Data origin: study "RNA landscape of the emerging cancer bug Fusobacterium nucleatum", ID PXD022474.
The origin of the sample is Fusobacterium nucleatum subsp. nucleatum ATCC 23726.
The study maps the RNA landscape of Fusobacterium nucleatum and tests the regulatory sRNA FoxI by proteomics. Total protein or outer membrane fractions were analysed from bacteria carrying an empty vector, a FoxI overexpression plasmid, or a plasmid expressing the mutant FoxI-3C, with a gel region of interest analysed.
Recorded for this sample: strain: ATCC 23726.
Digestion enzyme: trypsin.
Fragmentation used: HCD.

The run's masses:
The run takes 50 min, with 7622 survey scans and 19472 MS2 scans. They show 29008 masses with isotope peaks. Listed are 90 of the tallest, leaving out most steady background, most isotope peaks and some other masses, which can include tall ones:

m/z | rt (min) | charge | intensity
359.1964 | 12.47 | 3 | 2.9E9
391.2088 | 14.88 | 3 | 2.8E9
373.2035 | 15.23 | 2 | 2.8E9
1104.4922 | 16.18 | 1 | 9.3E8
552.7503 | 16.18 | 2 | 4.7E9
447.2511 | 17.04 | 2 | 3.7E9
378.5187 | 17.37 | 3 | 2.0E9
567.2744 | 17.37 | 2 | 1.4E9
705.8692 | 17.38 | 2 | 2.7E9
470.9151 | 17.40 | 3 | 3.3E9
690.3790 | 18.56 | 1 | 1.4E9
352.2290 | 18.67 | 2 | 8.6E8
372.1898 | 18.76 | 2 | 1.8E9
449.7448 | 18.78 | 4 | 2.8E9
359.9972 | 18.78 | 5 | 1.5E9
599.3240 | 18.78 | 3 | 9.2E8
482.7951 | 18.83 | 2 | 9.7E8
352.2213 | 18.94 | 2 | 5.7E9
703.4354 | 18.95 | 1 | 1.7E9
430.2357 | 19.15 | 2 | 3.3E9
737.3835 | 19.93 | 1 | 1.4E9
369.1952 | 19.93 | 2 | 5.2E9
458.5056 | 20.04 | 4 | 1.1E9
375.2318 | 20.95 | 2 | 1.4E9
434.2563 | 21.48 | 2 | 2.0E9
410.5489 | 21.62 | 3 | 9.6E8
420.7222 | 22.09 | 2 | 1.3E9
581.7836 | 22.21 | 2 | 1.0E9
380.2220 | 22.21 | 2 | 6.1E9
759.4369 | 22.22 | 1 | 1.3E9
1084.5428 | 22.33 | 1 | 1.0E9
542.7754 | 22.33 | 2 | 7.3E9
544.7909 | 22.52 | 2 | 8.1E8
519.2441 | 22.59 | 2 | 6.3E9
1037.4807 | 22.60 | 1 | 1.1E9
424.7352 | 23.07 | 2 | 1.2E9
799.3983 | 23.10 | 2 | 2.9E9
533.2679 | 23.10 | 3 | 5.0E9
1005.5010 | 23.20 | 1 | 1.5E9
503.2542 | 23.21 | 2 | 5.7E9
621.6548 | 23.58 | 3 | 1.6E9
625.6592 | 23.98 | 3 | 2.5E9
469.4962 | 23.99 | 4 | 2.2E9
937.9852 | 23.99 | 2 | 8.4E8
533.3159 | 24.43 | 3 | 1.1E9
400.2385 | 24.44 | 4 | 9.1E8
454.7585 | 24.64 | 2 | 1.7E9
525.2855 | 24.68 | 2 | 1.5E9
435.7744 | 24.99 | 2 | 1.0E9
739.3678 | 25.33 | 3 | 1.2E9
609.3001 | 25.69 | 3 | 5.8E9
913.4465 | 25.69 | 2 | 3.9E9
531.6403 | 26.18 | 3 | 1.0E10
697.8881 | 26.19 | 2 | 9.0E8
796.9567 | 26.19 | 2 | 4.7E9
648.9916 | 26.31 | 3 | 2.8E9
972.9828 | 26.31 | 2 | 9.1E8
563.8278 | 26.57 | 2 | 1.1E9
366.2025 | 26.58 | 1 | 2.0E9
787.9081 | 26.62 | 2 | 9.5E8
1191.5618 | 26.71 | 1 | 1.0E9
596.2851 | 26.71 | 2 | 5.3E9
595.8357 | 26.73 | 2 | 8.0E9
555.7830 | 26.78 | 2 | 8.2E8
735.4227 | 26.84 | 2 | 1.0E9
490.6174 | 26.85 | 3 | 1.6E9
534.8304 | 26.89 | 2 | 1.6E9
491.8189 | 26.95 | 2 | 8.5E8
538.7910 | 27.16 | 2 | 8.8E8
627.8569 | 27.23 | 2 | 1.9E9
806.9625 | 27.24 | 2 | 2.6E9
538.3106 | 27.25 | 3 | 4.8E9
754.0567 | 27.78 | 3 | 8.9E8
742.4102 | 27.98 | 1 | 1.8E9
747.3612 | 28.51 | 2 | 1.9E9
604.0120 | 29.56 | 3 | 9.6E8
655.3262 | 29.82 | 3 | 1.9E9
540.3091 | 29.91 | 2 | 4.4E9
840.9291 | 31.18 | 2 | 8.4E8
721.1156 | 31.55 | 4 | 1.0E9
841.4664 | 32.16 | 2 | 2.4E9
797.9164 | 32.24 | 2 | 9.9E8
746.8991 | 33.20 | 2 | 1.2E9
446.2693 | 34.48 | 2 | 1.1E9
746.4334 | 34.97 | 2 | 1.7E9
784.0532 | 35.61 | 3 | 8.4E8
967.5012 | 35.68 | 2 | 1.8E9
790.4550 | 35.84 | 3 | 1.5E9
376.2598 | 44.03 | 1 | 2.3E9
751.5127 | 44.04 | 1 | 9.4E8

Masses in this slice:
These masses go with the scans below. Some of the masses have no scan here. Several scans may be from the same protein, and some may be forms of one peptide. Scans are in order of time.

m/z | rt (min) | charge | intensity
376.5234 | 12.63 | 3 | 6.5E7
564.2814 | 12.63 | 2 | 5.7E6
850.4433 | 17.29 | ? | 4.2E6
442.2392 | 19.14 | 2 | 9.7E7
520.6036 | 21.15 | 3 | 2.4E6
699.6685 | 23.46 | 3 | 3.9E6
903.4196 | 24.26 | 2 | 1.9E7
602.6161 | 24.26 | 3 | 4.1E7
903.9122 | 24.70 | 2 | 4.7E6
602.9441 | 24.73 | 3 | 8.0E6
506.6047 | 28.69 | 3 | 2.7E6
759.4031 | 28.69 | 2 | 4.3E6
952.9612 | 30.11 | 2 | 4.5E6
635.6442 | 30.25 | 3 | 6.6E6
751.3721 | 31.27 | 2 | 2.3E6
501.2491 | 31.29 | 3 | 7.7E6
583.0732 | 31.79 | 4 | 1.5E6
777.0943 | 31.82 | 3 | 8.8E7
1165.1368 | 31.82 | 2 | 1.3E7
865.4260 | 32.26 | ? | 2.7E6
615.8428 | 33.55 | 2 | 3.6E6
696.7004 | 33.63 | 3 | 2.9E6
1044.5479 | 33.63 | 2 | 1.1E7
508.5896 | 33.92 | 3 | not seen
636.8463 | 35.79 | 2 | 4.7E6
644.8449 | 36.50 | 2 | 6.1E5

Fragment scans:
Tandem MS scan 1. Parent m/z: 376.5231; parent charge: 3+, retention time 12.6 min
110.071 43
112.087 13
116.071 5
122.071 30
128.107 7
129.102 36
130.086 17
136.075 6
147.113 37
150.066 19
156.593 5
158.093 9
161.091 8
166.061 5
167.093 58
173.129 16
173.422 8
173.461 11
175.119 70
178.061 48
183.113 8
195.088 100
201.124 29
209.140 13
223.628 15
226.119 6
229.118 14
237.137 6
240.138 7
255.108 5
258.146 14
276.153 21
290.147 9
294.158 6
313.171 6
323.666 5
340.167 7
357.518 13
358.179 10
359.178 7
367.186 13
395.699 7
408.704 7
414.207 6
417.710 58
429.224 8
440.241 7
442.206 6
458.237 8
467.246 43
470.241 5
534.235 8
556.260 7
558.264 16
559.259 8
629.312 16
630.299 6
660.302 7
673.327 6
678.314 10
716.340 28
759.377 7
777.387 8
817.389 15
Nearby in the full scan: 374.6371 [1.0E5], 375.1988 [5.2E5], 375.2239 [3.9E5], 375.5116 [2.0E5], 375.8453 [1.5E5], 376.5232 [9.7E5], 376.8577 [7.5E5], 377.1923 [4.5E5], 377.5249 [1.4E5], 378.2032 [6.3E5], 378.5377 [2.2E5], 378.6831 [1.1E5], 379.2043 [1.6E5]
Likeliest peptide: GHVTSAERDR
Reliability: secure, 99%
Fragment assignments:
110.071 43 imm(H)
112.087 13 imm(R-NH3)
116.071 5 n/a
122.071 30 n/a
128.107 7 n/a
129.102 36 n/a
130.086 17 n/a
136.075 6 n/a
147.113 37 n/a
150.066 19 n/a
156.593 5 n/a
158.093 9 y(1)-NH3
161.091 8 n/a
166.061 5 n/a
167.093 58 a(2)
173.129 16 VT-CO internal
173.422 8 n/a
173.461 11 n/a
175.119 70 y(1)
178.061 48 n/a
183.113 8 VT-H2O internal
195.088 100 b(2)
201.124 29 VT internal
209.140 13 HV-CO internal
223.628 15 y(3)++
226.119 6 n/a
229.118 14 n/a
237.137 6 HV internal
240.138 7 n/a
255.108 5 n/a
258.146 14 n/a
276.153 21 n/a
290.147 9 y(2)
294.158 6 b(3)
313.171 6 n/a
323.666 5 y(5)++
340.167 7 n/a
357.518 13 y(9)+++
358.179 10 y(6)-H2O++
359.178 7 n/a
367.186 13 y(6)++
395.699 7 n/a
408.704 7 y(7)-H2O++
414.207 6 n/a
417.710 58 y(7)++
429.224 8 y(3)-NH3
440.241 7 n/a
442.206 6 n/a
458.237 8 y(8)-H2O++
467.246 43 y(8)++
470.241 5 n/a
534.235 8 n/a
556.260 7 n/a
558.264 16 y(4)-NH3
559.259 8 n/a
629.312 16 y(5)-NH3
630.299 6 n/a
660.302 7 n/a
673.327 6 n/a
678.314 10 n/a
716.340 28 y(6)-NH3
759.377 7 n/a
777.387 8 n/a
817.389 15 y(7)-NH3

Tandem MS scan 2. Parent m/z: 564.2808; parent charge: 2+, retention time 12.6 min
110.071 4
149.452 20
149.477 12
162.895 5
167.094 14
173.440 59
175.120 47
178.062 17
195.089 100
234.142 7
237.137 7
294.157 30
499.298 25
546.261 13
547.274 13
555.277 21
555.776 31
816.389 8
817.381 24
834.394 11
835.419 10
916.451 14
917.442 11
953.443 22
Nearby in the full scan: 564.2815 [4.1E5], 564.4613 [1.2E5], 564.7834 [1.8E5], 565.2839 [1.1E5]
The same neutral mass as scan 1, in a different charge state and at about the same time. Recurring here: that scan's b(2), b(3) and y(1).
Likeliest peptide: GHVTSAERDR
Reliability: probable, 90%
Fragment assignments:
110.071 4 imm(H)
149.452 20 n/a
149.477 12 n/a
162.895 5 n/a
167.094 14 a(2)
173.440 59 n/a
175.120 47 y(1)
178.062 17 n/a
195.089 100 b(2)
234.142 7 n/a
237.137 7 HV internal
294.157 30 b(3)
499.298 25 n/a
546.261 13 n/a
547.274 13 n/a
555.277 21 prec-H2O++
555.776 31 prec-NH3++
816.389 8 y(7)-H2O
817.381 24 y(7)-NH3
834.394 11 y(7)
835.419 10 n/a
916.451 14 y(8)-NH3
917.442 11 n/a
953.443 22 b(9)

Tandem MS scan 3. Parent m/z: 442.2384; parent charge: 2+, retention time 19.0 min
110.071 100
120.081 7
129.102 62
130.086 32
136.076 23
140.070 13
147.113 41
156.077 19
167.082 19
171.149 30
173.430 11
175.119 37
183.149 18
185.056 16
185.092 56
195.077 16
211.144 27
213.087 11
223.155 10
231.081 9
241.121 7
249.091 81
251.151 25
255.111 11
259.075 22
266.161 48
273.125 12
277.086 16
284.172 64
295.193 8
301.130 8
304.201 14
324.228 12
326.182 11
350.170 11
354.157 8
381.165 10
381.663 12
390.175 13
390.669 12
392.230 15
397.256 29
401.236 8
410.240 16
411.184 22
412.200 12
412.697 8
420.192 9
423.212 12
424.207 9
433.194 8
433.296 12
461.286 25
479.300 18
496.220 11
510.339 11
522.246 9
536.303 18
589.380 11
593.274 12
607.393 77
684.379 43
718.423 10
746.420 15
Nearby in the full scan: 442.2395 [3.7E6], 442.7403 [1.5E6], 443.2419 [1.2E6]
Likeliest peptide: M[Oxidation]EPLLHK
Reliability: secure, 99%
Fragment assignments:
110.071 100 imm(H)
120.081 7 n/a
129.102 62 y(1)-H2O
130.086 32 y(1)-NH3
136.076 23 n/a
140.070 13 n/a
147.113 41 y(1)
156.077 19 n/a
167.082 19 n/a
171.149 30 n/a
173.430 11 n/a
175.119 37 n/a
183.149 18 n/a
185.056 16 n/a
185.092 56 n/a
195.077 16 n/a
211.144 27 n/a
213.087 11 b(2)-CH4SO
223.155 10 n/a
231.081 9 n/a
241.121 7 n/a
249.091 81 a(2)
251.151 25 n/a
255.111 11 n/a
259.075 22 b(2)-H2O
266.161 48 y(2)-H2O
273.125 12 n/a
277.086 16 b(2)
284.172 64 y(2)
295.193 8 n/a
301.130 8 n/a
304.201 14 y(5)++
324.228 12 PLL internal
326.182 11 n/a
350.170 11 n/a
354.157 8 n/a
381.165 10 n/a
381.663 12 n/a
390.175 13 n/a
390.669 12 n/a
392.230 15 n/a
397.256 29 y(3)
401.236 8 n/a
410.240 16 prec-CH4SO++
411.184 22 n/a
412.200 12 n/a
412.697 8 n/a
420.192 9 n/a
423.212 12 n/a
424.207 9 n/a
433.194 8 n/a
433.296 12 n/a
461.286 25 PLLH internal
479.300 18 n/a
496.220 11 n/a
510.339 11 y(4)
522.246 9 n/a
536.303 18 n/a
589.380 11 n/a
593.274 12 n/a
607.393 77 y(5)
684.379 43 n/a
718.423 10 y(6)-H2O
746.420 15 n/a

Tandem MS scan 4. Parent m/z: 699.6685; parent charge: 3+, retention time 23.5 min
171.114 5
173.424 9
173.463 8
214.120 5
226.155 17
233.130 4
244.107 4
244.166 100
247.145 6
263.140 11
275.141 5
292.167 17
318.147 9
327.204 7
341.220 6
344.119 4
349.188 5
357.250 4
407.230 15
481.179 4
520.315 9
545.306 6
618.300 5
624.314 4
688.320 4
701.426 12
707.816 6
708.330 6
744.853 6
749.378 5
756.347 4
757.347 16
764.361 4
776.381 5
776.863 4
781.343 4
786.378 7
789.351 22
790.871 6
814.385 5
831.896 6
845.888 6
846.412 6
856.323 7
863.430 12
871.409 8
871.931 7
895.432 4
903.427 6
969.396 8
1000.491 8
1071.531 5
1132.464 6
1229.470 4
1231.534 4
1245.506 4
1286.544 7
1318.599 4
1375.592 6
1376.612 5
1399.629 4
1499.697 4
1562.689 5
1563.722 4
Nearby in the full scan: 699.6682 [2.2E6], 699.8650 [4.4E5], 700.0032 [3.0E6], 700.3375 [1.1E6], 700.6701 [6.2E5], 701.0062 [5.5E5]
Likeliest peptide: YKGLM[Oxidation]LGSC[Carbamidomethyl]AHNNDIYPK
Reliability: secure, 99%
Fragment assignments:
171.114 5 GL internal
173.424 9 n/a
173.463 8 n/a
214.120 5 n/a
226.155 17 y(2)-H2O
233.130 4 n/a
244.107 4 n/a
244.166 100 y(2)
247.145 6 n/a
263.140 11 n/a
275.141 5 b(2)-NH3
292.167 17 b(2)
318.147 9 GLM[Oxidation] internal
327.204 7 n/a
341.220 6 n/a
344.119 4 NND internal
349.188 5 b(3)
357.250 4 n/a
407.230 15 y(3)
481.179 4 HNND internal
520.315 9 y(4)
545.306 6 n/a
618.300 5 n/a
624.314 4 n/a
688.320 4 y(12)++
701.426 12 n/a
707.816 6 n/a
708.330 6 n/a
744.853 6 y(13)++
749.378 5 y(6)
756.347 4 n/a
757.347 16 n/a
764.361 4 n/a
776.381 5 n/a
776.863 4 n/a
781.343 4 n/a
786.378 7 n/a
789.351 22 b(14)++
790.871 6 n/a
814.385 5 n/a
831.896 6 n/a
845.888 6 b(15)++
846.412 6 y(7)-NH3
856.323 7 n/a
863.430 12 y(7)
871.409 8 n/a
871.931 7 n/a
895.432 4 n/a
903.427 6 y(16)++
969.396 8 n/a
1000.491 8 y(8)
1071.531 5 y(9)
1132.464 6 n/a
1229.470 4 n/a
1231.534 4 n/a
1245.506 4 n/a
1286.544 7 n/a
1318.599 4 y(11)
1375.592 6 y(12)
1376.612 5 n/a
1399.629 4 n/a
1499.697 4 n/a
1562.689 5 n/a
1563.722 4 n/a

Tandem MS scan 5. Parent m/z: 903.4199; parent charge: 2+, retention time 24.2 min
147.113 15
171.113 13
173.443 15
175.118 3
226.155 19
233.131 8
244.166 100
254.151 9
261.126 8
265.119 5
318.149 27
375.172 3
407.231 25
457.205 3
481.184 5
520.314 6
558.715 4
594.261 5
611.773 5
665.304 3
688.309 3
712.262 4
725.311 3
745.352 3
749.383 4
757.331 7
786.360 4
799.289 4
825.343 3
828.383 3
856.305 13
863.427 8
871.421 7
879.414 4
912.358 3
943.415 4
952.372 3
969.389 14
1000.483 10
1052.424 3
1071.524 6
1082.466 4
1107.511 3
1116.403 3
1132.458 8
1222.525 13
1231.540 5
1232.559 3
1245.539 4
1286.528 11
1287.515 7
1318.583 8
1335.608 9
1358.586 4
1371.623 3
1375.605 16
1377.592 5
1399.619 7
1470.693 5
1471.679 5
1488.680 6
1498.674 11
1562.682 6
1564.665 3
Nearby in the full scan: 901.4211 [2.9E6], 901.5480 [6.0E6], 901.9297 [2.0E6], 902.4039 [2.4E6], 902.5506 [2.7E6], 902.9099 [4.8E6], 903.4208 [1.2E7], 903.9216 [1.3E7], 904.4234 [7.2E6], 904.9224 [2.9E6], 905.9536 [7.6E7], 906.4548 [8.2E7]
Against scan 4, this peptide measures about 291.16 Da lighter. Shared peaks include scan 4's y(4), y(6), y(7), y(8), y(9), y(11), y(12) and y(12)++.
Likeliest peptide: GLM[Oxidation]LGSC[Carbamidomethyl]AHNNDIYPK
Reliability: secure, 99%
Fragment assignments:
147.113 15 y(1)
171.113 13 b(2)
173.443 15 n/a
175.118 3 n/a
226.155 19 y(2)-H2O
233.131 8 LM[Oxidation]-CO internal
244.166 100 y(2)
254.151 9 b(3)-CH4SO
261.126 8 LM[Oxidation] internal
265.119 5 n/a
318.149 27 b(3)
375.172 3 n/a
407.231 25 y(3)
457.205 3 NNDI internal
481.184 5 n/a
520.314 6 y(4)
558.715 4 n/a
594.261 5 n/a
611.773 5 n/a
665.304 3 n/a
688.309 3 y(12)++
712.262 4 n/a
725.311 3 n/a
745.352 3 n/a
749.383 4 y(6)
757.331 7 n/a
786.360 4 n/a
799.289 4 n/a
825.343 3 n/a
828.383 3 n/a
856.305 13 n/a
863.427 8 y(7)
871.421 7 prec-CH4SO++
879.414 4 b(9)-CH4SO
912.358 3 n/a
943.415 4 b(9)
952.372 3 n/a
969.389 14 n/a
1000.483 10 y(8)
1052.424 3 n/a
1071.524 6 y(9)
1082.466 4 n/a
1107.511 3 n/a
1116.403 3 n/a
1132.458 8 n/a
1222.525 13 b(12)-CH4SO
1231.540 5 y(10)
1232.559 3 n/a
1245.539 4 n/a
1286.528 11 b(12)
1287.515 7 n/a
1318.583 8 y(11)
1335.608 9 b(13)-CH4SO
1358.586 4 y(12)-NH3
1371.623 3 a(13)
1375.605 16 y(12)
1377.592 5 n/a
1399.619 7 b(13)
1470.693 5 y(13)-H2O
1471.679 5 y(13)-NH3
1488.680 6 y(13)
1498.674 11 b(14)-CH4SO
1562.682 6 b(14)
1564.665 3 n/a

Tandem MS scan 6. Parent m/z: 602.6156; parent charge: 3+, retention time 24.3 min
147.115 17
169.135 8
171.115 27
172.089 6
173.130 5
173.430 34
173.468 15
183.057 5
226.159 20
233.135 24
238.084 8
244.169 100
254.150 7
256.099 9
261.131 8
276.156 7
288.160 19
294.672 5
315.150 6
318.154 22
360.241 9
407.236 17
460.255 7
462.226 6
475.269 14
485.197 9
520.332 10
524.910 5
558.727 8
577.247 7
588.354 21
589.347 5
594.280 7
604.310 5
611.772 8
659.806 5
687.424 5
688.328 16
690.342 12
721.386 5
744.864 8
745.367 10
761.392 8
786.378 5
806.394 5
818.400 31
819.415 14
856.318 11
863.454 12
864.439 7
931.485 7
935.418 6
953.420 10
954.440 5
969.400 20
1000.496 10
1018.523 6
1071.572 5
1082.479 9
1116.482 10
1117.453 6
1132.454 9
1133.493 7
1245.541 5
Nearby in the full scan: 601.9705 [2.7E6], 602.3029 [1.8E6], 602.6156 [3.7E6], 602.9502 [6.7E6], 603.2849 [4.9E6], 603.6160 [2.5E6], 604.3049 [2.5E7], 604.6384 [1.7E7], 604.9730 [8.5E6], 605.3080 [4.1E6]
The same neutral mass as scan 5, in a different charge state and at about the same time. The peaks in common include scan 5's b(2), b(3), y(1), y(2), y(3) and y(8).
Likeliest peptide: GLM[Oxidation]LGSC[Carbamidomethyl]AHNNDIYPK
Reliability: probable, 90%
Fragment assignments:
147.115 17 y(1)
169.135 8 n/a
171.115 27 b(2)
172.089 6 n/a
173.130 5 n/a
173.430 34 n/a
173.468 15 n/a
183.057 5 n/a
226.159 20 y(2)-H2O
233.135 24 n/a
238.084 8 n/a
244.169 100 y(2)
254.150 7 n/a
256.099 9 n/a
261.131 8 n/a
276.156 7 n/a
288.160 19 n/a
294.672 5 n/a
315.150 6 n/a
318.154 22 b(3)
360.241 9 n/a
407.236 17 y(3)
460.255 7 n/a
462.226 6 n/a
475.269 14 n/a
485.197 9 n/a
520.332 10 n/a
524.910 5 n/a
558.727 8 n/a
577.247 7 b(11)-H2O++
588.354 21 n/a
589.347 5 n/a
594.280 7 n/a
604.310 5 n/a
611.772 8 n/a
659.806 5 y(11)++
687.424 5 n/a
688.328 16 n/a
690.342 12 n/a
721.386 5 n/a
744.864 8 y(13)++
745.367 10 y(13)++ M+1
761.392 8 n/a
786.378 5 n/a
806.394 5 n/a
818.400 31 n/a
819.415 14 n/a
856.318 11 n/a
863.454 12 n/a
864.439 7 n/a
931.485 7 n/a
935.418 6 n/a
953.420 10 n/a
954.440 5 n/a
969.400 20 n/a
1000.496 10 y(8)
1018.523 6 n/a
1071.572 5 n/a
1082.479 9 n/a
1116.482 10 n/a
1117.453 6 n/a
1132.454 9 n/a
1133.493 7 n/a
1245.541 5 n/a

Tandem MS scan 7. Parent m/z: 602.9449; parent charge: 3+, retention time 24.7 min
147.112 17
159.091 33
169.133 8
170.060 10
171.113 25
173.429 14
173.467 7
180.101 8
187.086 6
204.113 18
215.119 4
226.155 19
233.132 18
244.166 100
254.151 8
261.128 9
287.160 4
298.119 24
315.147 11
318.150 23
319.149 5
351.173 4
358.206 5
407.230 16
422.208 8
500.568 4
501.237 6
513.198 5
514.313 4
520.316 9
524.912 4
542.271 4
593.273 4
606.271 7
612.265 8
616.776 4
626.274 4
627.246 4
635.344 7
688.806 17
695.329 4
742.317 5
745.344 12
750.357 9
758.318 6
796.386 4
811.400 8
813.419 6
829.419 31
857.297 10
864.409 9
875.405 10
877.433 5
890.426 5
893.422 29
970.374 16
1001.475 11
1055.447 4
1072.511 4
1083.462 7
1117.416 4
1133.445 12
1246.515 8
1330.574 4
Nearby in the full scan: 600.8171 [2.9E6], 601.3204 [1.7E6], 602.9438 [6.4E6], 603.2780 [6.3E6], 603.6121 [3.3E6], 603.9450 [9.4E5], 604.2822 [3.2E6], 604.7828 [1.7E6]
Against scan 5, the neutral mass is about 0.99 Da heavier. Recurring here: that scan's b(2), b(3), y(1), y(2), y(3) and y(4). Shifted by that mass, divided by the ion's charge: scan 5's y(7) to 864.409, y(8) to 1001.475, y(9) to 1072.511, y(12)++ to 688.806.
Likeliest peptide: GLM[Oxidation]LGSC[Carbamidomethyl]AHNN[Deamidated]DIYPK
Reliability: uncertain, 60%
Also possible: GLM[Oxidation]LGSC[Carbamidomethyl]AHN[Deamidated]NDIYPK (uncertain, 40%)
Localization is not certain.
Fragment assignments (first sequence):
147.112 17 y(1)
159.091 33 n/a
169.133 8 n/a
170.060 10 n/a
171.113 25 b(2)
173.429 14 n/a
173.467 7 n/a
180.101 8 n/a
187.086 6 n/a
204.113 18 n/a
215.119 4 n/a
226.155 19 y(2)-H2O
233.132 18 n/a
244.166 100 y(2)
254.151 8 b(3)-CH4SO
261.128 9 n/a
287.160 4 n/a
298.119 24 n/a
315.147 11 n/a
318.150 23 b(3)
319.149 5 n/a
351.173 4 n/a
358.206 5 n/a
407.230 16 y(3)
422.208 8 n/a
500.568 4 n/a
501.237 6 y(8)++
513.198 5 n/a
514.313 4 n/a
520.316 9 y(4)
524.912 4 n/a
542.271 4 n/a
593.273 4 n/a
606.271 7 n/a
612.265 8 n/a
616.776 4 y(10)++
626.274 4 n/a
627.246 4 n/a
635.344 7 y(5)
688.806 17 y(12)++
695.329 4 n/a
742.317 5 n/a
745.344 12 y(13)++
750.357 9 n/a
758.318 6 n/a
796.386 4 n/a
811.400 8 n/a
813.419 6 n/a
829.419 31 n/a
857.297 10 n/a
864.409 9 y(7)
875.405 10 y(15)++
877.433 5 n/a
890.426 5 n/a
893.422 29 n/a
970.374 16 n/a
1001.475 11 y(8)
1055.447 4 n/a
1072.511 4 y(9)
1083.462 7 n/a
1117.416 4 n/a
1133.445 12 n/a
1246.515 8 n/a
1330.574 4 n/a

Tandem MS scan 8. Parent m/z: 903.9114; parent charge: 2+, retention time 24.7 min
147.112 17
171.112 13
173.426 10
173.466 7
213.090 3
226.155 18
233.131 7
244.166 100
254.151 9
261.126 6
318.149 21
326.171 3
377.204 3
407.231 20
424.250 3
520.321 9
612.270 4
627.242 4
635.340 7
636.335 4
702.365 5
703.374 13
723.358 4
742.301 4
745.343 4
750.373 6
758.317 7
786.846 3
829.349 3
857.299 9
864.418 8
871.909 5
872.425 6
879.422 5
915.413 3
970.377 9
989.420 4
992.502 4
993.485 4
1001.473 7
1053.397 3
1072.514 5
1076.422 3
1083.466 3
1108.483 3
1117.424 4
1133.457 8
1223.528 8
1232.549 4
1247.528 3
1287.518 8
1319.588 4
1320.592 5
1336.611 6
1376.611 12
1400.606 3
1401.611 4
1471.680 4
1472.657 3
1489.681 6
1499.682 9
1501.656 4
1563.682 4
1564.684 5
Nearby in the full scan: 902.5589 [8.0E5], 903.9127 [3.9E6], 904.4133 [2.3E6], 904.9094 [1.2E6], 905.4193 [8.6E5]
Compared with scan 5, this peptide measures about 0.98 Da heavier. Recurring here: scan 5's b(2), b(3), y(1), y(2), y(3) and y(4). Shifted by that mass: that scan's b(12) to 1287.518, b(13) to 1400.606, b(14) to 1563.682, y(6) to 750.373, y(7) to 864.418.
Likeliest peptide: GLM[Oxidation]LGSC[Carbamidomethyl]AHNN[Deamidated]DIYPK
Reliability: probable, 95%
Fragment assignments:
147.112 17 y(1)
171.112 13 b(2)
173.426 10 n/a
173.466 7 n/a
213.090 3 n/a
226.155 18 y(2)-H2O
233.131 7 YP-CO internal
244.166 100 y(2)
254.151 9 b(3)-CH4SO
261.126 6 YP internal
318.149 21 b(3)
326.171 3 n/a
377.204 3 n/a
407.231 20 y(3)
424.250 3 n/a
520.321 9 y(4)
612.270 4 n/a
627.242 4 n/a
635.340 7 y(5)
636.335 4 n/a
702.365 5 n/a
703.374 13 n/a
723.358 4 n/a
742.301 4 n/a
745.343 4 y(13)++
750.373 6 y(6)
758.317 7 n/a
786.846 3 n/a
829.349 3 n/a
857.299 9 n/a
864.418 8 y(7)
871.909 5 n/a
872.425 6 n/a
879.422 5 b(9)-CH4SO
915.413 3 n/a
970.377 9 n/a
989.420 4 n/a
992.502 4 n/a
993.485 4 n/a
1001.473 7 y(8)
1053.397 3 n/a
1072.514 5 y(9)
1076.422 3 n/a
1083.466 3 n/a
1108.483 3 n/a
1117.424 4 n/a
1133.457 8 n/a
1223.528 8 n/a
1232.549 4 y(10)
1247.528 3 n/a
1287.518 8 b(12)
1319.588 4 y(11)
1320.592 5 y(11) M+1
1336.611 6 b(13)-CH4SO
1376.611 12 y(12)
1400.606 3 b(13)
1401.611 4 b(13) M+1
1471.680 4 y(13)-H2O
1472.657 3 y(13)-NH3
1489.681 6 y(13)
1499.682 9 n/a
1501.656 4 n/a
1563.682 4 b(14)
1564.684 5 b(14) M+1

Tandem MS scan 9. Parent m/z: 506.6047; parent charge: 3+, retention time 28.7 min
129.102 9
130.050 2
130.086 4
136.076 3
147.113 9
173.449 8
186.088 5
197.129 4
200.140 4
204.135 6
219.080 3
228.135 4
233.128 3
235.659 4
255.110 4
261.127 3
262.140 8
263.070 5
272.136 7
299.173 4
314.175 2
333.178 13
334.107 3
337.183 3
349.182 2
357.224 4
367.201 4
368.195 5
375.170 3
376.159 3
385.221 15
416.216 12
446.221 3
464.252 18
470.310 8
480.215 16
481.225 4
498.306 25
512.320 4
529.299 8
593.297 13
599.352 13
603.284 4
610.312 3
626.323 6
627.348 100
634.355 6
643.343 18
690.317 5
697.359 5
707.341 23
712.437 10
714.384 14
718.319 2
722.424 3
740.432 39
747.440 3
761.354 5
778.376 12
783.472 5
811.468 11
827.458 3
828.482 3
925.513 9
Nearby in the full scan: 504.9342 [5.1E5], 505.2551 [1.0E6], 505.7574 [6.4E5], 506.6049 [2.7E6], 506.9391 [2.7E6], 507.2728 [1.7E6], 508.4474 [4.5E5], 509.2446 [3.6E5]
Likeliest peptide: DRLIELANLM[Oxidation]ADK
Reliability: secure, 99%
Fragment assignments:
129.102 9 y(1)-H2O
130.050 2 n/a
130.086 4 y(1)-NH3
136.076 3 n/a
147.113 9 y(1)
173.449 8 n/a
186.088 5 AN internal
197.129 4 n/a
200.140 4 NL-CO internal
204.135 6 n/a
219.080 3 M[Oxidation]A internal
228.135 4 NL internal
233.128 3 n/a
235.659 4 n/a
255.110 4 b(2)-NH3
261.127 3 LM[Oxidation] internal
262.140 8 y(2)
263.070 5 n/a
272.136 7 b(2)
299.173 4 LAN internal
314.175 2 b(5)++
333.178 13 y(3)
334.107 3 M[Oxidation]AD internal
337.183 3 n/a
349.182 2 n/a
357.224 4 a(3)
367.201 4 n/a
368.195 5 b(3)-NH3
375.170 3 NLM[Oxidation] internal
376.159 3 n/a
385.221 15 b(3)
416.216 12 y(4)-CH4SO
446.221 3 n/a
464.252 18 n/a
470.310 8 a(4)
480.215 16 y(4)
481.225 4 n/a
498.306 25 b(4)
512.320 4 RLIE internal
529.299 8 y(5)-CH4SO
593.297 13 y(5)
599.352 13 a(5)
603.284 4 n/a
610.312 3 n/a
626.323 6 n/a
627.348 100 b(5)
634.355 6 n/a
643.343 18 y(6)-CH4SO
690.317 5 y(6)-NH3
697.359 5 n/a
707.341 23 y(6)
712.437 10 a(6)
714.384 14 y(7)-CH4SO
718.319 2 n/a
722.424 3 b(6)-H2O
740.432 39 b(6)
747.440 3 n/a
761.354 5 y(7)-NH3
778.376 12 y(7)
783.472 5 a(7)
811.468 11 b(7)
827.458 3 n/a
828.482 3 n/a
925.513 9 b(8)
Another precursor seems to contribute: M[Oxidation]DLGLPYGK, charge 2, m/z 505.25; its peaks: 204.135: y(2), 263.070: b(2), 367.201: y(3), 464.252: y(4), 634.355: y(6), 747.440: y(7)

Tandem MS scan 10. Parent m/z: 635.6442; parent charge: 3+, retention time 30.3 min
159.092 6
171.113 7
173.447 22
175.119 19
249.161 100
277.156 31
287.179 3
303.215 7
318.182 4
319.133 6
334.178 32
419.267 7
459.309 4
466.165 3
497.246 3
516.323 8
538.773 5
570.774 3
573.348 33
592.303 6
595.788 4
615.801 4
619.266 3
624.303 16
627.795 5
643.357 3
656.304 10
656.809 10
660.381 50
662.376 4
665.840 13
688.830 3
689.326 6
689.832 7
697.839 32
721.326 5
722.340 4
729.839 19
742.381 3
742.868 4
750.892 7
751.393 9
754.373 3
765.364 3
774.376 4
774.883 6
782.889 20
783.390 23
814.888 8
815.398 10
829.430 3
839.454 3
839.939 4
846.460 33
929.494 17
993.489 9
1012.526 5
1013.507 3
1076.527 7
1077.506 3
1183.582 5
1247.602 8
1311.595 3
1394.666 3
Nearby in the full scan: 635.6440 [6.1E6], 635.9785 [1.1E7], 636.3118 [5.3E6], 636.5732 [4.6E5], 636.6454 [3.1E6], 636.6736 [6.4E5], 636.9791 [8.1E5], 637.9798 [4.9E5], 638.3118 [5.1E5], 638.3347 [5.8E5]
Likeliest peptide: YLGIFGNM[Oxidation]M[Oxidation]WSGGGVKR
Reliability: secure, 99%
Fragment assignments:
159.092 6 imm(W)
171.113 7 LG internal
173.447 22 n/a
175.119 19 y(1)
249.161 100 a(2)
277.156 31 b(2)
287.179 3 y(6)++
303.215 7 y(2)
318.182 4 GIF internal
319.133 6 n/a
334.178 32 b(3)
419.267 7 n/a
459.309 4 y(4)
466.165 3 n/a
497.246 3 y(9)++
516.323 8 y(5)
538.773 5 y(10)-CH4SO++
570.774 3 y(10)++
573.348 33 y(6)
592.303 6 n/a
595.788 4 y(11)-CH4SO++
615.801 4 n/a
619.266 3 n/a
624.303 16 y(12)-CH4SO++
627.795 5 y(11)++
643.357 3 y(7)-NH3
656.304 10 y(12)++
656.809 10 y(12)++ M+1
660.381 50 y(7)
662.376 4 n/a
665.840 13 n/a
688.830 3 n/a
689.326 6 n/a
689.832 7 n/a
697.839 32 y(13)-CH4SO++
721.326 5 y(13)-NH3++
722.340 4 n/a
729.839 19 y(13)++
742.381 3 n/a
742.868 4 n/a
750.892 7 n/a
751.393 9 n/a
754.373 3 n/a
765.364 3 n/a
774.376 4 n/a
774.883 6 n/a
782.889 20 y(15)-CH4SO++
783.390 23 y(15)-CH4SO++ M+1
814.888 8 y(15)++
815.398 10 n/a
829.430 3 y(8)-NH3
839.454 3 n/a
839.939 4 n/a
846.460 33 y(8)
929.494 17 y(9)-CH4SO
993.489 9 y(9)
1012.526 5 n/a
1013.507 3 n/a
1076.527 7 y(10)-CH4SO
1077.506 3 n/a
1183.582 5 n/a
1247.602 8 y(12)-CH4SO
1311.595 3 y(12)
1394.666 3 y(13)-CH4SO

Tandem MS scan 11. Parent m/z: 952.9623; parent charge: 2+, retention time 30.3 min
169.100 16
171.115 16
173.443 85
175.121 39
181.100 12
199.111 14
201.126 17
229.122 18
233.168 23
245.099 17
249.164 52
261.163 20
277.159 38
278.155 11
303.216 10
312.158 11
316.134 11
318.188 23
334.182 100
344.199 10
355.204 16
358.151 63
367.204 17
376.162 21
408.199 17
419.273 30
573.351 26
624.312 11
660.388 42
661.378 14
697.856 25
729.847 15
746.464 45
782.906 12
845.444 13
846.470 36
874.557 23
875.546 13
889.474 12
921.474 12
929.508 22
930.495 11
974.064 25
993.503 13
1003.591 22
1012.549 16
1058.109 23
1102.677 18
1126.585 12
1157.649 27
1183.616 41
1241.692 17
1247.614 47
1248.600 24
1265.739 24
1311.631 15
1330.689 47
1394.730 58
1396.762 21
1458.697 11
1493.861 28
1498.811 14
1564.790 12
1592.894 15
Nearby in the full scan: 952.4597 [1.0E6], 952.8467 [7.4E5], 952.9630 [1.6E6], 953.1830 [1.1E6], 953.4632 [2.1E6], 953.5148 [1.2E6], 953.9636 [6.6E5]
The same neutral mass as scan 10, at another charge and at about the same time. Shared peaks include that scan's b(3), y(1), y(2), y(6), y(7), y(8), y(9) and y(13)++.
Likeliest peptide: YLGIFGNM[Oxidation]M[Oxidation]WSGGGVKR
Reliability: secure, 99%
Fragment assignments:
169.100 16 n/a
171.115 16 n/a
173.443 85 n/a
175.121 39 y(1)
181.100 12 n/a
199.111 14 n/a
201.126 17 n/a
229.122 18 n/a
233.168 23 n/a
245.099 17 n/a
249.164 52 a(2)
261.163 20 n/a
277.159 38 b(2)
278.155 11 n/a
303.216 10 y(2)
312.158 11 n/a
316.134 11 n/a
318.188 23 GIF internal
334.182 100 b(3)
344.199 10 n/a
355.204 16 n/a
358.151 63 n/a
367.204 17 n/a
376.162 21 n/a
408.199 17 n/a
419.273 30 n/a
573.351 26 y(6)
624.312 11 n/a
660.388 42 y(7)
661.378 14 n/a
697.856 25 n/a
729.847 15 y(13)++
746.464 45 n/a
782.906 12 n/a
845.444 13 n/a
846.470 36 y(8)
874.557 23 n/a
875.546 13 n/a
889.474 12 n/a
921.474 12 n/a
929.508 22 y(9)-CH4SO
930.495 11 n/a
974.064 25 n/a
993.503 13 y(9)
1003.591 22 n/a
1012.549 16 n/a
1058.109 23 n/a
1102.677 18 n/a
1126.585 12 n/a
1157.649 27 n/a
1183.616 41 n/a
1241.692 17 n/a
1247.614 47 y(12)-CH4SO
1248.600 24 n/a
1265.739 24 n/a
1311.631 15 y(12)
1330.689 47 n/a
1394.730 58 n/a
1396.762 21 n/a
1458.697 11 y(13)
1493.861 28 n/a
1498.811 14 n/a
1564.790 12 y(15)-CH4SO
1592.894 15 n/a

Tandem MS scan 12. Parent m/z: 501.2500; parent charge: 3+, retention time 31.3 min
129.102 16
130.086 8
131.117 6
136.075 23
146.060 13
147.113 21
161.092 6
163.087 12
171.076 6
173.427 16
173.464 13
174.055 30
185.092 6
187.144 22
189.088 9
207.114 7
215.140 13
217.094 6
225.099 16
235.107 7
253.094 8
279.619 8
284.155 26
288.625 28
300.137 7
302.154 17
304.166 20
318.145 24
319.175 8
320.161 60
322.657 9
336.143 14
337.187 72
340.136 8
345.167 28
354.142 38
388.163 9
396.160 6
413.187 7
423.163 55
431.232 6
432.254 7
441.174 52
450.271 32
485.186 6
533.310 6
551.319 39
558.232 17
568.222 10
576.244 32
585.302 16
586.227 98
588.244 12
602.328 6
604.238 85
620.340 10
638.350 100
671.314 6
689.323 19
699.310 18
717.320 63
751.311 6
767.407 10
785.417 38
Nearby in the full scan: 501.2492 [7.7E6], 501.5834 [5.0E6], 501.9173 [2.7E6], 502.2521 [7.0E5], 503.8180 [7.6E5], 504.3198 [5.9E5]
Likeliest peptide: TDHSYIFSTIW[Trp->Kynurenin]K
Reliability: probable, 90%
Fragment assignments:
129.102 16 y(1)-H2O
130.086 8 y(1)-NH3
131.117 6 n/a
136.075 23 imm(Y)
146.060 13 n/a
147.113 21 y(1)
161.092 6 n/a
163.087 12 n/a
171.076 6 n/a
173.427 16 n/a
173.464 13 n/a
174.055 30 n/a
185.092 6 n/a
187.144 22 TI-CO internal
189.088 9 a(2)
207.114 7 FS-CO internal
215.140 13 TI internal
217.094 6 n/a
225.099 16 HS internal
235.107 7 FS internal
253.094 8 DH internal
279.619 8 n/a
284.155 26 n/a
288.625 28 n/a
300.137 7 n/a
302.154 17 n/a
304.166 20 IW[Trp->Kynurenin] internal
318.145 24 n/a
319.175 8 y(2)-H2O
320.161 60 y(2)-NH3
322.657 9 n/a
336.143 14 n/a
337.187 72 y(2)
340.136 8 n/a
345.167 28 n/a
354.142 38 b(3)
388.163 9 HSY internal
396.160 6 n/a
413.187 7 n/a
423.163 55 b(4)-H2O
431.232 6 n/a
432.254 7 n/a
441.174 52 b(4)
450.271 32 y(3)
485.186 6 n/a
533.310 6 y(4)-H2O
551.319 39 y(4)
558.232 17 n/a
568.222 10 n/a
576.244 32 a(5)
585.302 16 n/a
586.227 98 b(5)-H2O
588.244 12 n/a
602.328 6 n/a
604.238 85 b(5)
620.340 10 y(5)-H2O
638.350 100 y(5)
671.314 6 n/a
689.323 19 a(6)
699.310 18 b(6)-H2O
717.320 63 b(6)
751.311 6 n/a
767.407 10 y(6)-H2O
785.417 38 y(6)

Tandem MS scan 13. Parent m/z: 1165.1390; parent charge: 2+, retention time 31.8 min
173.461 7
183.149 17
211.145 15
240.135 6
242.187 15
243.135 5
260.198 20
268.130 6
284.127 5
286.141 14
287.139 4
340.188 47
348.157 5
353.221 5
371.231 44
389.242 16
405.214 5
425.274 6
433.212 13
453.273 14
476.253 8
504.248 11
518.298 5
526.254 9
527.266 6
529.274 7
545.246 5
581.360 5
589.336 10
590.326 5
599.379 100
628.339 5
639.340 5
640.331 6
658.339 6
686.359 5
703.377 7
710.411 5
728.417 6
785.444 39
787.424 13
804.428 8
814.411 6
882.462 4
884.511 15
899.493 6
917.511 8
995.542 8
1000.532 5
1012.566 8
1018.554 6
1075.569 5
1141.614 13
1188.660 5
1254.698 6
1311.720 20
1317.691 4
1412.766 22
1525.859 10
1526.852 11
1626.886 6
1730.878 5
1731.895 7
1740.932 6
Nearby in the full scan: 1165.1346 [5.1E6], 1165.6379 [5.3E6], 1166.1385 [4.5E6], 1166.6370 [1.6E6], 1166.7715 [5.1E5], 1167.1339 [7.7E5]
Likeliest peptide: IKEFANTLTGLEQVGEPIEIK
Reliability: secure, 99%
Fragment assignments:
173.461 7 n/a
183.149 17 PI-CO internal
211.145 15 PI internal
240.135 6 n/a
242.187 15 b(2)
243.135 5 LE internal
260.198 20 y(2)
268.130 6 VGE-H2O internal
284.127 5 GEP internal
286.141 14 VGE internal
287.139 4 n/a
340.188 47 EPI internal
348.157 5 EFA internal
353.221 5 b(3)-H2O
371.231 44 b(3)
389.242 16 y(3)
405.214 5 KEF internal
425.274 6 n/a
433.212 13 n/a
453.273 14 PIEI internal
476.253 8 KEFA internal
504.248 11 n/a
518.298 5 b(4)
526.254 9 n/a
527.266 6 n/a
529.274 7 n/a
545.246 5 n/a
581.360 5 y(5)-H2O
589.336 10 b(5)
590.326 5 n/a
599.379 100 y(5)
628.339 5 n/a
639.340 5 n/a
640.331 6 n/a
658.339 6 n/a
686.359 5 b(6)-NH3
703.377 7 b(6)
710.411 5 y(6)-H2O
728.417 6 y(6)
785.444 39 y(7)
787.424 13 n/a
804.428 8 b(7)
814.411 6 n/a
882.462 4 n/a
884.511 15 y(8)
899.493 6 b(8)-H2O
917.511 8 b(8)
995.542 8 y(9)-NH3
1000.532 5 n/a
1012.566 8 y(9)
1018.554 6 b(9)
1075.569 5 b(10)
1141.614 13 y(10)
1188.660 5 b(11)
1254.698 6 y(11)
1311.720 20 y(12)
1317.691 4 b(12)
1412.766 22 y(13)
1525.859 10 y(14)
1526.852 11 y(14) M+1
1626.886 6 y(15)
1730.878 5 b(16)
1731.895 7 b(16) M+1
1740.932 6 y(16)

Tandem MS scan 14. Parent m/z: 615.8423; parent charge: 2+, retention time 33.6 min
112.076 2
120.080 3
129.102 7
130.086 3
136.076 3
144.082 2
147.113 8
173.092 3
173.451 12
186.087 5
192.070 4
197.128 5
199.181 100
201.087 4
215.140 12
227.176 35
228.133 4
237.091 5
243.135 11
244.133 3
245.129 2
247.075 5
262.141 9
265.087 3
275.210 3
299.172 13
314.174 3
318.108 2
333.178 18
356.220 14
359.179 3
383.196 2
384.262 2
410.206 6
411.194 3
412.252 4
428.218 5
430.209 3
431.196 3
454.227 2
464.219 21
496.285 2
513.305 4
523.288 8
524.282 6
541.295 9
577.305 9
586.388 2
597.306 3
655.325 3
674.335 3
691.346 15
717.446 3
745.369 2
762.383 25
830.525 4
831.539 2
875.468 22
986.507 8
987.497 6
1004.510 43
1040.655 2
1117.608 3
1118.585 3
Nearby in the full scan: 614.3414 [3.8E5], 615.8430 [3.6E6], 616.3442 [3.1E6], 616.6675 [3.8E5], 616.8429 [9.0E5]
Against scan 9, this peptide measures about 287.12 Da lighter. Recurring here: that scan's y(1), y(2) and y(3).
Likeliest peptide: LIELANLMADK
Reliability: secure, 99%
Fragment assignments:
112.076 2 n/a
120.080 3 n/a
129.102 7 y(1)-H2O
130.086 3 y(1)-NH3
136.076 3 n/a
144.082 2 n/a
147.113 8 y(1)
173.092 3 n/a
173.451 12 n/a
186.087 5 AN internal
192.070 4 n/a
197.128 5 n/a
199.181 100 a(2)
201.087 4 n/a
215.140 12 IE-CO internal
227.176 35 b(2)
228.133 4 NL internal
237.091 5 n/a
243.135 11 IE internal
244.133 3 n/a
245.129 2 n/a
247.075 5 n/a
262.141 9 y(2)
265.087 3 n/a
275.210 3 n/a
299.172 13 LAN internal
314.174 3 ELA internal
318.108 2 n/a
333.178 18 y(3)
356.220 14 b(3)
359.179 3 NLM internal
383.196 2 n/a
384.262 2 n/a
410.206 6 n/a
411.194 3 n/a
412.252 4 n/a
428.218 5 ELAN internal
430.209 3 n/a
431.196 3 LMAD internal
454.227 2 n/a
464.219 21 y(4)
496.285 2 n/a
513.305 4 n/a
523.288 8 n/a
524.282 6 n/a
541.295 9 n/a
577.305 9 y(5)
586.388 2 n/a
597.306 3 n/a
655.325 3 n/a
674.335 3 n/a
691.346 15 y(6)
717.446 3 n/a
745.369 2 n/a
762.383 25 y(7)
830.525 4 n/a
831.539 2 n/a
875.468 22 y(8)
986.507 8 y(9)-H2O
987.497 6 n/a
1004.510 43 y(9)
1040.655 2 n/a
1117.608 3 n/a
1118.585 3 n/a

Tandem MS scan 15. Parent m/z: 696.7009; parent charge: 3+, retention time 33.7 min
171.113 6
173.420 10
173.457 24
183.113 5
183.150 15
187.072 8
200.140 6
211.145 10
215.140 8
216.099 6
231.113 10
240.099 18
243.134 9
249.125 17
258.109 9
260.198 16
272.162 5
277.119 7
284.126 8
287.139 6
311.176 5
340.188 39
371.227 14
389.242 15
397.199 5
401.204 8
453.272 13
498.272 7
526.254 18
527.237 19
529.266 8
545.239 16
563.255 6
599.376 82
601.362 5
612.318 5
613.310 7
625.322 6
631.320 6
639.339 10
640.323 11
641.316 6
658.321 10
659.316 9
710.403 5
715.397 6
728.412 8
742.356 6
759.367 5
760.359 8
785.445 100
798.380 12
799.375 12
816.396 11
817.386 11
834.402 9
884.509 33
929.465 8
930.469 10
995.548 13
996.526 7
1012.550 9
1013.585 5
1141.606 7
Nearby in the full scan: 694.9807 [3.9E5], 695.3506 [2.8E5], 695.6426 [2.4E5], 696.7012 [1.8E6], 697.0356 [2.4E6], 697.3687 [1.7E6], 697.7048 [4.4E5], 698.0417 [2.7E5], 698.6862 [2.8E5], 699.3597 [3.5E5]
Relative to scan 13, this peptide measures about 241.18 Da lighter. Shared peaks include scan 13's y(2), y(3), y(5), y(6), y(7), y(8), y(9) and y(10). Moved by the same mass: that scan's b(4) to 277.119 (b(2) here), b(7) to 563.255 (b(5) here), b(10) to 834.402 (b(8) here).
Likeliest peptide: EFANTLTGLEQVGEPIEIK
Reliability: secure, 99%
Fragment assignments:
171.113 6 GL internal
173.420 10 n/a
173.457 24 n/a
183.113 5 n/a
183.150 15 PI-CO internal
187.072 8 GE internal
200.140 6 n/a
211.145 10 PI internal
215.140 8 TL internal
216.099 6 NT internal
231.113 10 n/a
240.099 18 EQ-H2O internal
243.134 9 LE internal
249.125 17 a(2)
258.109 9 EQ internal
260.198 16 y(2)
272.162 5 LTG internal
277.119 7 b(2)
284.126 8 GEP internal
287.139 6 n/a
311.176 5 n/a
340.188 39 EPI internal
371.227 14 y(3)-H2O
389.242 15 y(3)
397.199 5 n/a
401.204 8 TGLE internal
453.272 13 PIEI internal
498.272 7 y(9)-NH3++
526.254 18 n/a
527.237 19 n/a
529.266 8 n/a
545.239 16 b(5)-H2O
563.255 6 b(5)
599.376 82 y(5)
601.362 5 n/a
612.318 5 n/a
613.310 7 n/a
625.322 6 n/a
631.320 6 n/a
639.339 10 n/a
640.323 11 n/a
641.316 6 n/a
658.321 10 b(6)-H2O
659.316 9 b(6)-NH3
710.403 5 y(6)-H2O
715.397 6 n/a
728.412 8 y(6)
742.356 6 n/a
759.367 5 b(7)-H2O
760.359 8 b(7)-NH3
785.445 100 y(7)
798.380 12 n/a
799.375 12 n/a
816.396 11 b(8)-H2O
817.386 11 b(8)-NH3
834.402 9 b(8)
884.509 33 y(8)
929.465 8 b(9)-H2O
930.469 10 b(9)-NH3
995.548 13 y(9)-NH3
996.526 7 n/a
1012.550 9 y(9)
1013.585 5 n/a
1141.606 7 y(10)

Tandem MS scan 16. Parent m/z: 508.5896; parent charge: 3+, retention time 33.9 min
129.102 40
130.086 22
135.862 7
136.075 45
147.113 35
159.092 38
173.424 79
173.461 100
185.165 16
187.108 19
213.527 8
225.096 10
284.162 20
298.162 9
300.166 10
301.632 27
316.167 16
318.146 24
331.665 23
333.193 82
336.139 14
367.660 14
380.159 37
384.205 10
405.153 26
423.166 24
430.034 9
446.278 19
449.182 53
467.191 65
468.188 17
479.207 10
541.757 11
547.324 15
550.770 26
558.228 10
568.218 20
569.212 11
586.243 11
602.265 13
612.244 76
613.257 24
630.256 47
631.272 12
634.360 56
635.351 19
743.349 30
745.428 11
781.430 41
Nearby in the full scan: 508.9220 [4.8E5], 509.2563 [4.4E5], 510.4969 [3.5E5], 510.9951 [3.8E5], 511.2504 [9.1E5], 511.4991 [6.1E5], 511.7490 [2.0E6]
Likeliest peptide: [Delta:H(2)C(2)]-TDHSYIFSTIWK
Reliability: probable, 90%
Fragment assignments:
129.102 40 y(1)-H2O
130.086 22 y(1)-NH3
135.862 7 n/a
136.075 45 imm(Y)
147.113 35 y(1)
159.092 38 imm(W)
173.424 79 n/a
173.461 100 n/a
185.165 16 n/a
187.108 19 n/a
213.527 8 n/a
225.096 10 b(4)-H2O++
284.162 20 n/a
298.162 9 n/a
300.166 10 n/a
301.632 27 n/a
316.167 16 y(2)-NH3
318.146 24 n/a
331.665 23 n/a
333.193 82 y(2)
336.139 14 n/a
367.660 14 n/a
380.159 37 b(3)
384.205 10 n/a
405.153 26 n/a
423.166 24 n/a
430.034 9 n/a
446.278 19 y(3)
449.182 53 b(4)-H2O
467.191 65 b(4)
468.188 17 n/a
479.207 10 n/a
541.757 11 n/a
547.324 15 y(4)
550.770 26 n/a
558.228 10 n/a
568.218 20 n/a
569.212 11 n/a
586.243 11 n/a
602.265 13 a(5)
612.244 76 b(5)-H2O
613.257 24 n/a
630.256 47 b(5)
631.272 12 n/a
634.360 56 y(5)
635.351 19 n/a
743.349 30 b(6)
745.428 11 n/a
781.430 41 y(6)

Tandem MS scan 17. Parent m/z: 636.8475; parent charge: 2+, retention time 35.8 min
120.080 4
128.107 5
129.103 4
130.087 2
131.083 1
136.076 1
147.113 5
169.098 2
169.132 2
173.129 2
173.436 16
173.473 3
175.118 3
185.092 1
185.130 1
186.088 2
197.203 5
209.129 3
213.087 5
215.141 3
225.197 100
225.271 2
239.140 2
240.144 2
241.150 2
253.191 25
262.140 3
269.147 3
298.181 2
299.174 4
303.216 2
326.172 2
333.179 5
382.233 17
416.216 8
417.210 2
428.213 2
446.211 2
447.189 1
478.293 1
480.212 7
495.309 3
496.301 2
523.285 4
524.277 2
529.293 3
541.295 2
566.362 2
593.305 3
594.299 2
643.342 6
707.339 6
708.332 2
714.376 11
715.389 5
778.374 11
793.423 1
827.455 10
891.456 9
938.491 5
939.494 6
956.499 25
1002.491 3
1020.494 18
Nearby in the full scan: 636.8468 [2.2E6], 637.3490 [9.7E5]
Against scan 14, the neutral mass is about 42.01 Da heavier. Recurring here: that scan's y(1), y(2) and y(3).
Likeliest peptide: [Delta:H(2)C(2)]-LIELANLM[Oxidation]ADK
Reliability: favoured, 80%
Fragment assignments:
120.080 4 n/a
128.107 5 n/a
129.103 4 y(1)-H2O
130.087 2 y(1)-NH3
131.083 1 n/a
136.076 1 n/a
147.113 5 y(1)
169.098 2 n/a
169.132 2 n/a
173.129 2 n/a
173.436 16 n/a
173.473 3 n/a
175.118 3 n/a
185.092 1 n/a
185.130 1 n/a
186.088 2 AN internal
197.203 5 n/a
209.129 3 n/a
213.087 5 n/a
215.141 3 n/a
225.197 100 a(2)
225.271 2 n/a
239.140 2 n/a
240.144 2 n/a
241.150 2 n/a
253.191 25 b(2)
262.140 3 y(2)
269.147 3 n/a
298.181 2 n/a
299.174 4 n/a
303.216 2 n/a
326.172 2 n/a
333.179 5 y(3)
382.233 17 b(3)
416.216 8 y(4)-CH4SO
417.210 2 n/a
428.213 2 ELAN internal
446.211 2 n/a
447.189 1 LM[Oxidation]AD internal
478.293 1 n/a
480.212 7 y(4)
495.309 3 b(4)
496.301 2 n/a
523.285 4 n/a
524.277 2 n/a
529.293 3 n/a
541.295 2 n/a
566.362 2 b(5)
593.305 3 y(5)
594.299 2 n/a
643.342 6 y(6)-CH4SO
707.339 6 y(6)
708.332 2 n/a
714.376 11 y(7)-CH4SO
715.389 5 n/a
778.374 11 y(7)
793.423 1 n/a
827.455 10 n/a
891.456 9 y(8)
938.491 5 n/a
939.494 6 n/a
956.499 25 y(9)-CH4SO
1002.491 3 y(9)-H2O
1020.494 18 y(9)

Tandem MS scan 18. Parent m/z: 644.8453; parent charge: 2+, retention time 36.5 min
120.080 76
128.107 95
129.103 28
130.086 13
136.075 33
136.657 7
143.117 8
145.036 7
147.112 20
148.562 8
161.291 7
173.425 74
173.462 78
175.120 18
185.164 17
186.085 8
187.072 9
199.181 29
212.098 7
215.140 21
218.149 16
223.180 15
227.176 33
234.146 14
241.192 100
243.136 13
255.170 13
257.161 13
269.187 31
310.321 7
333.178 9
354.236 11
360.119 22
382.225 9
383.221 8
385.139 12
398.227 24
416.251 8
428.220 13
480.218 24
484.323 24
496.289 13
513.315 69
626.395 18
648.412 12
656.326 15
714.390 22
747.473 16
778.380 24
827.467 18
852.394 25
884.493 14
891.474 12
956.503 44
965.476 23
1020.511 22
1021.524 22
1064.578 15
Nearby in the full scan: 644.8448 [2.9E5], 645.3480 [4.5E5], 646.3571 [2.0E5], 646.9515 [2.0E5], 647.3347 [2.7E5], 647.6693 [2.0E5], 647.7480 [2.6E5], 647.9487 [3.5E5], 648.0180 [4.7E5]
Compared with scan 9, this peptide measures about 229.12 Da lighter. The peaks in common include that scan's y(1), y(3), y(4) and y(7). Moved by the same mass: that scan's b(4) to 269.187 (b(2) here), b(5) to 398.227 (b(3) here).
Likeliest peptide: [Acetyl]-LIELANLM[Oxidation]ADK
Reliability: probable, 85%
Fragment assignments:
120.080 76 n/a
128.107 95 a(1)
129.103 28 y(1)-H2O
130.086 13 y(1)-NH3
136.075 33 n/a
136.657 7 n/a
143.117 8 n/a
145.036 7 n/a
147.112 20 y(1)
148.562 8 n/a
161.291 7 n/a
173.425 74 n/a
173.462 78 n/a
175.120 18 n/a
185.164 17 n/a
186.085 8 n/a
187.072 9 n/a
199.181 29 n/a
212.098 7 n/a
215.140 21 n/a
218.149 16 n/a
223.180 15 n/a
227.176 33 n/a
234.146 14 n/a
241.192 100 a(2)
243.136 13 n/a
255.170 13 n/a
257.161 13 n/a
269.187 31 b(2)
310.321 7 n/a
333.178 9 y(3)
354.236 11 n/a
360.119 22 n/a
382.225 9 n/a
383.221 8 n/a
385.139 12 n/a
398.227 24 b(3)
416.251 8 n/a
428.220 13 n/a
480.218 24 y(4)
484.323 24 n/a
496.289 13 n/a
513.315 69 n/a
626.395 18 n/a
648.412 12 n/a
656.326 15 n/a
714.390 22 n/a
747.473 16 n/a
778.380 24 y(7)
827.467 18 y(8)-CH4SO
852.394 25 n/a
884.493 14 n/a
891.474 12 y(8)
956.503 44 b(8)
965.476 23 n/a
1020.511 22 y(9)
1021.524 22 y(9) M+1
1064.578 15 n/a

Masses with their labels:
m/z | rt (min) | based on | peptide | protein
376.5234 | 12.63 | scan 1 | GHVTSAERDR | fprA
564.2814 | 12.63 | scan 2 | GHVTSAERDR | fprA
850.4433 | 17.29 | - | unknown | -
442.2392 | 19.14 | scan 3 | M[Oxidation]EPLLHK | fprA
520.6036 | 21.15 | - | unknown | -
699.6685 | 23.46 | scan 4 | YKGLM[Oxidation]LGSC[Carbamidomethyl]AHNNDIYPK | fprA
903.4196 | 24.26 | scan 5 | GLM[Oxidation]LGSC[Carbamidomethyl]AHNNDIYPK | fprA
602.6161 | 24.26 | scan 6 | GLM[Oxidation]LGSC[Carbamidomethyl]AHNNDIYPK | fprA
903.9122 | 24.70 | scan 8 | GLM[Oxidation]LGSC[Carbamidomethyl]AHNN[Deamidated]DIYPK | fprA
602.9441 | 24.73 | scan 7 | GLM[Oxidation]LGSC[Carbamidomethyl]AHNN[Deamidated]DIYPK (site uncertain) | fprA
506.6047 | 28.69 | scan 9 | DRLIELANLM[Oxidation]ADK | fprA
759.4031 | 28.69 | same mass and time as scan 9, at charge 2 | DRLIELANLM[Oxidation]ADK | fprA
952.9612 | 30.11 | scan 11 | YLGIFGNM[Oxidation]M[Oxidation]WSGGGVKR | fprA
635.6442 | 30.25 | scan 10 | YLGIFGNM[Oxidation]M[Oxidation]WSGGGVKR | fprA
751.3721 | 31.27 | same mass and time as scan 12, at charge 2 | TDHSYIFSTIW[Trp->Kynurenin]K | fprA
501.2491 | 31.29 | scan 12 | TDHSYIFSTIW[Trp->Kynurenin]K | fprA
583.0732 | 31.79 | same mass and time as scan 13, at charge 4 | IKEFANTLTGLEQVGEPIEIK | fprA
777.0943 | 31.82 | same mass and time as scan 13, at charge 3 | IKEFANTLTGLEQVGEPIEIK | fprA
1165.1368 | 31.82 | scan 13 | IKEFANTLTGLEQVGEPIEIK | fprA
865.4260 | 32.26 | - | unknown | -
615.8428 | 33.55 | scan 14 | LIELANLMADK | fprA
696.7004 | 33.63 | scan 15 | EFANTLTGLEQVGEPIEIK | fprA
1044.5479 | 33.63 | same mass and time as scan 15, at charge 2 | EFANTLTGLEQVGEPIEIK | fprA
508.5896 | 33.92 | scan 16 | [Delta:H(2)C(2)]-TDHSYIFSTIWK | fprA
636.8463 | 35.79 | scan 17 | [Delta:H(2)C(2)]-LIELANLM[Oxidation]ADK (uncertain) | fprA, if the peptide is right
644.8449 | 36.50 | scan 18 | [Acetyl]-LIELANLM[Oxidation]ADK | fprA

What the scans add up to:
- Scans 1, 2, 3, 4, 5, 6, 7, 8, 9, 10, 11, 12, 13, 14, 15, 16 and 18: 10 peptides of Metallo-beta-lactamase domain protein (fprA, D5RFV7). These scans cover residues 293-329 and 339-397 of its 403 residues. Scan 17 may belong here too.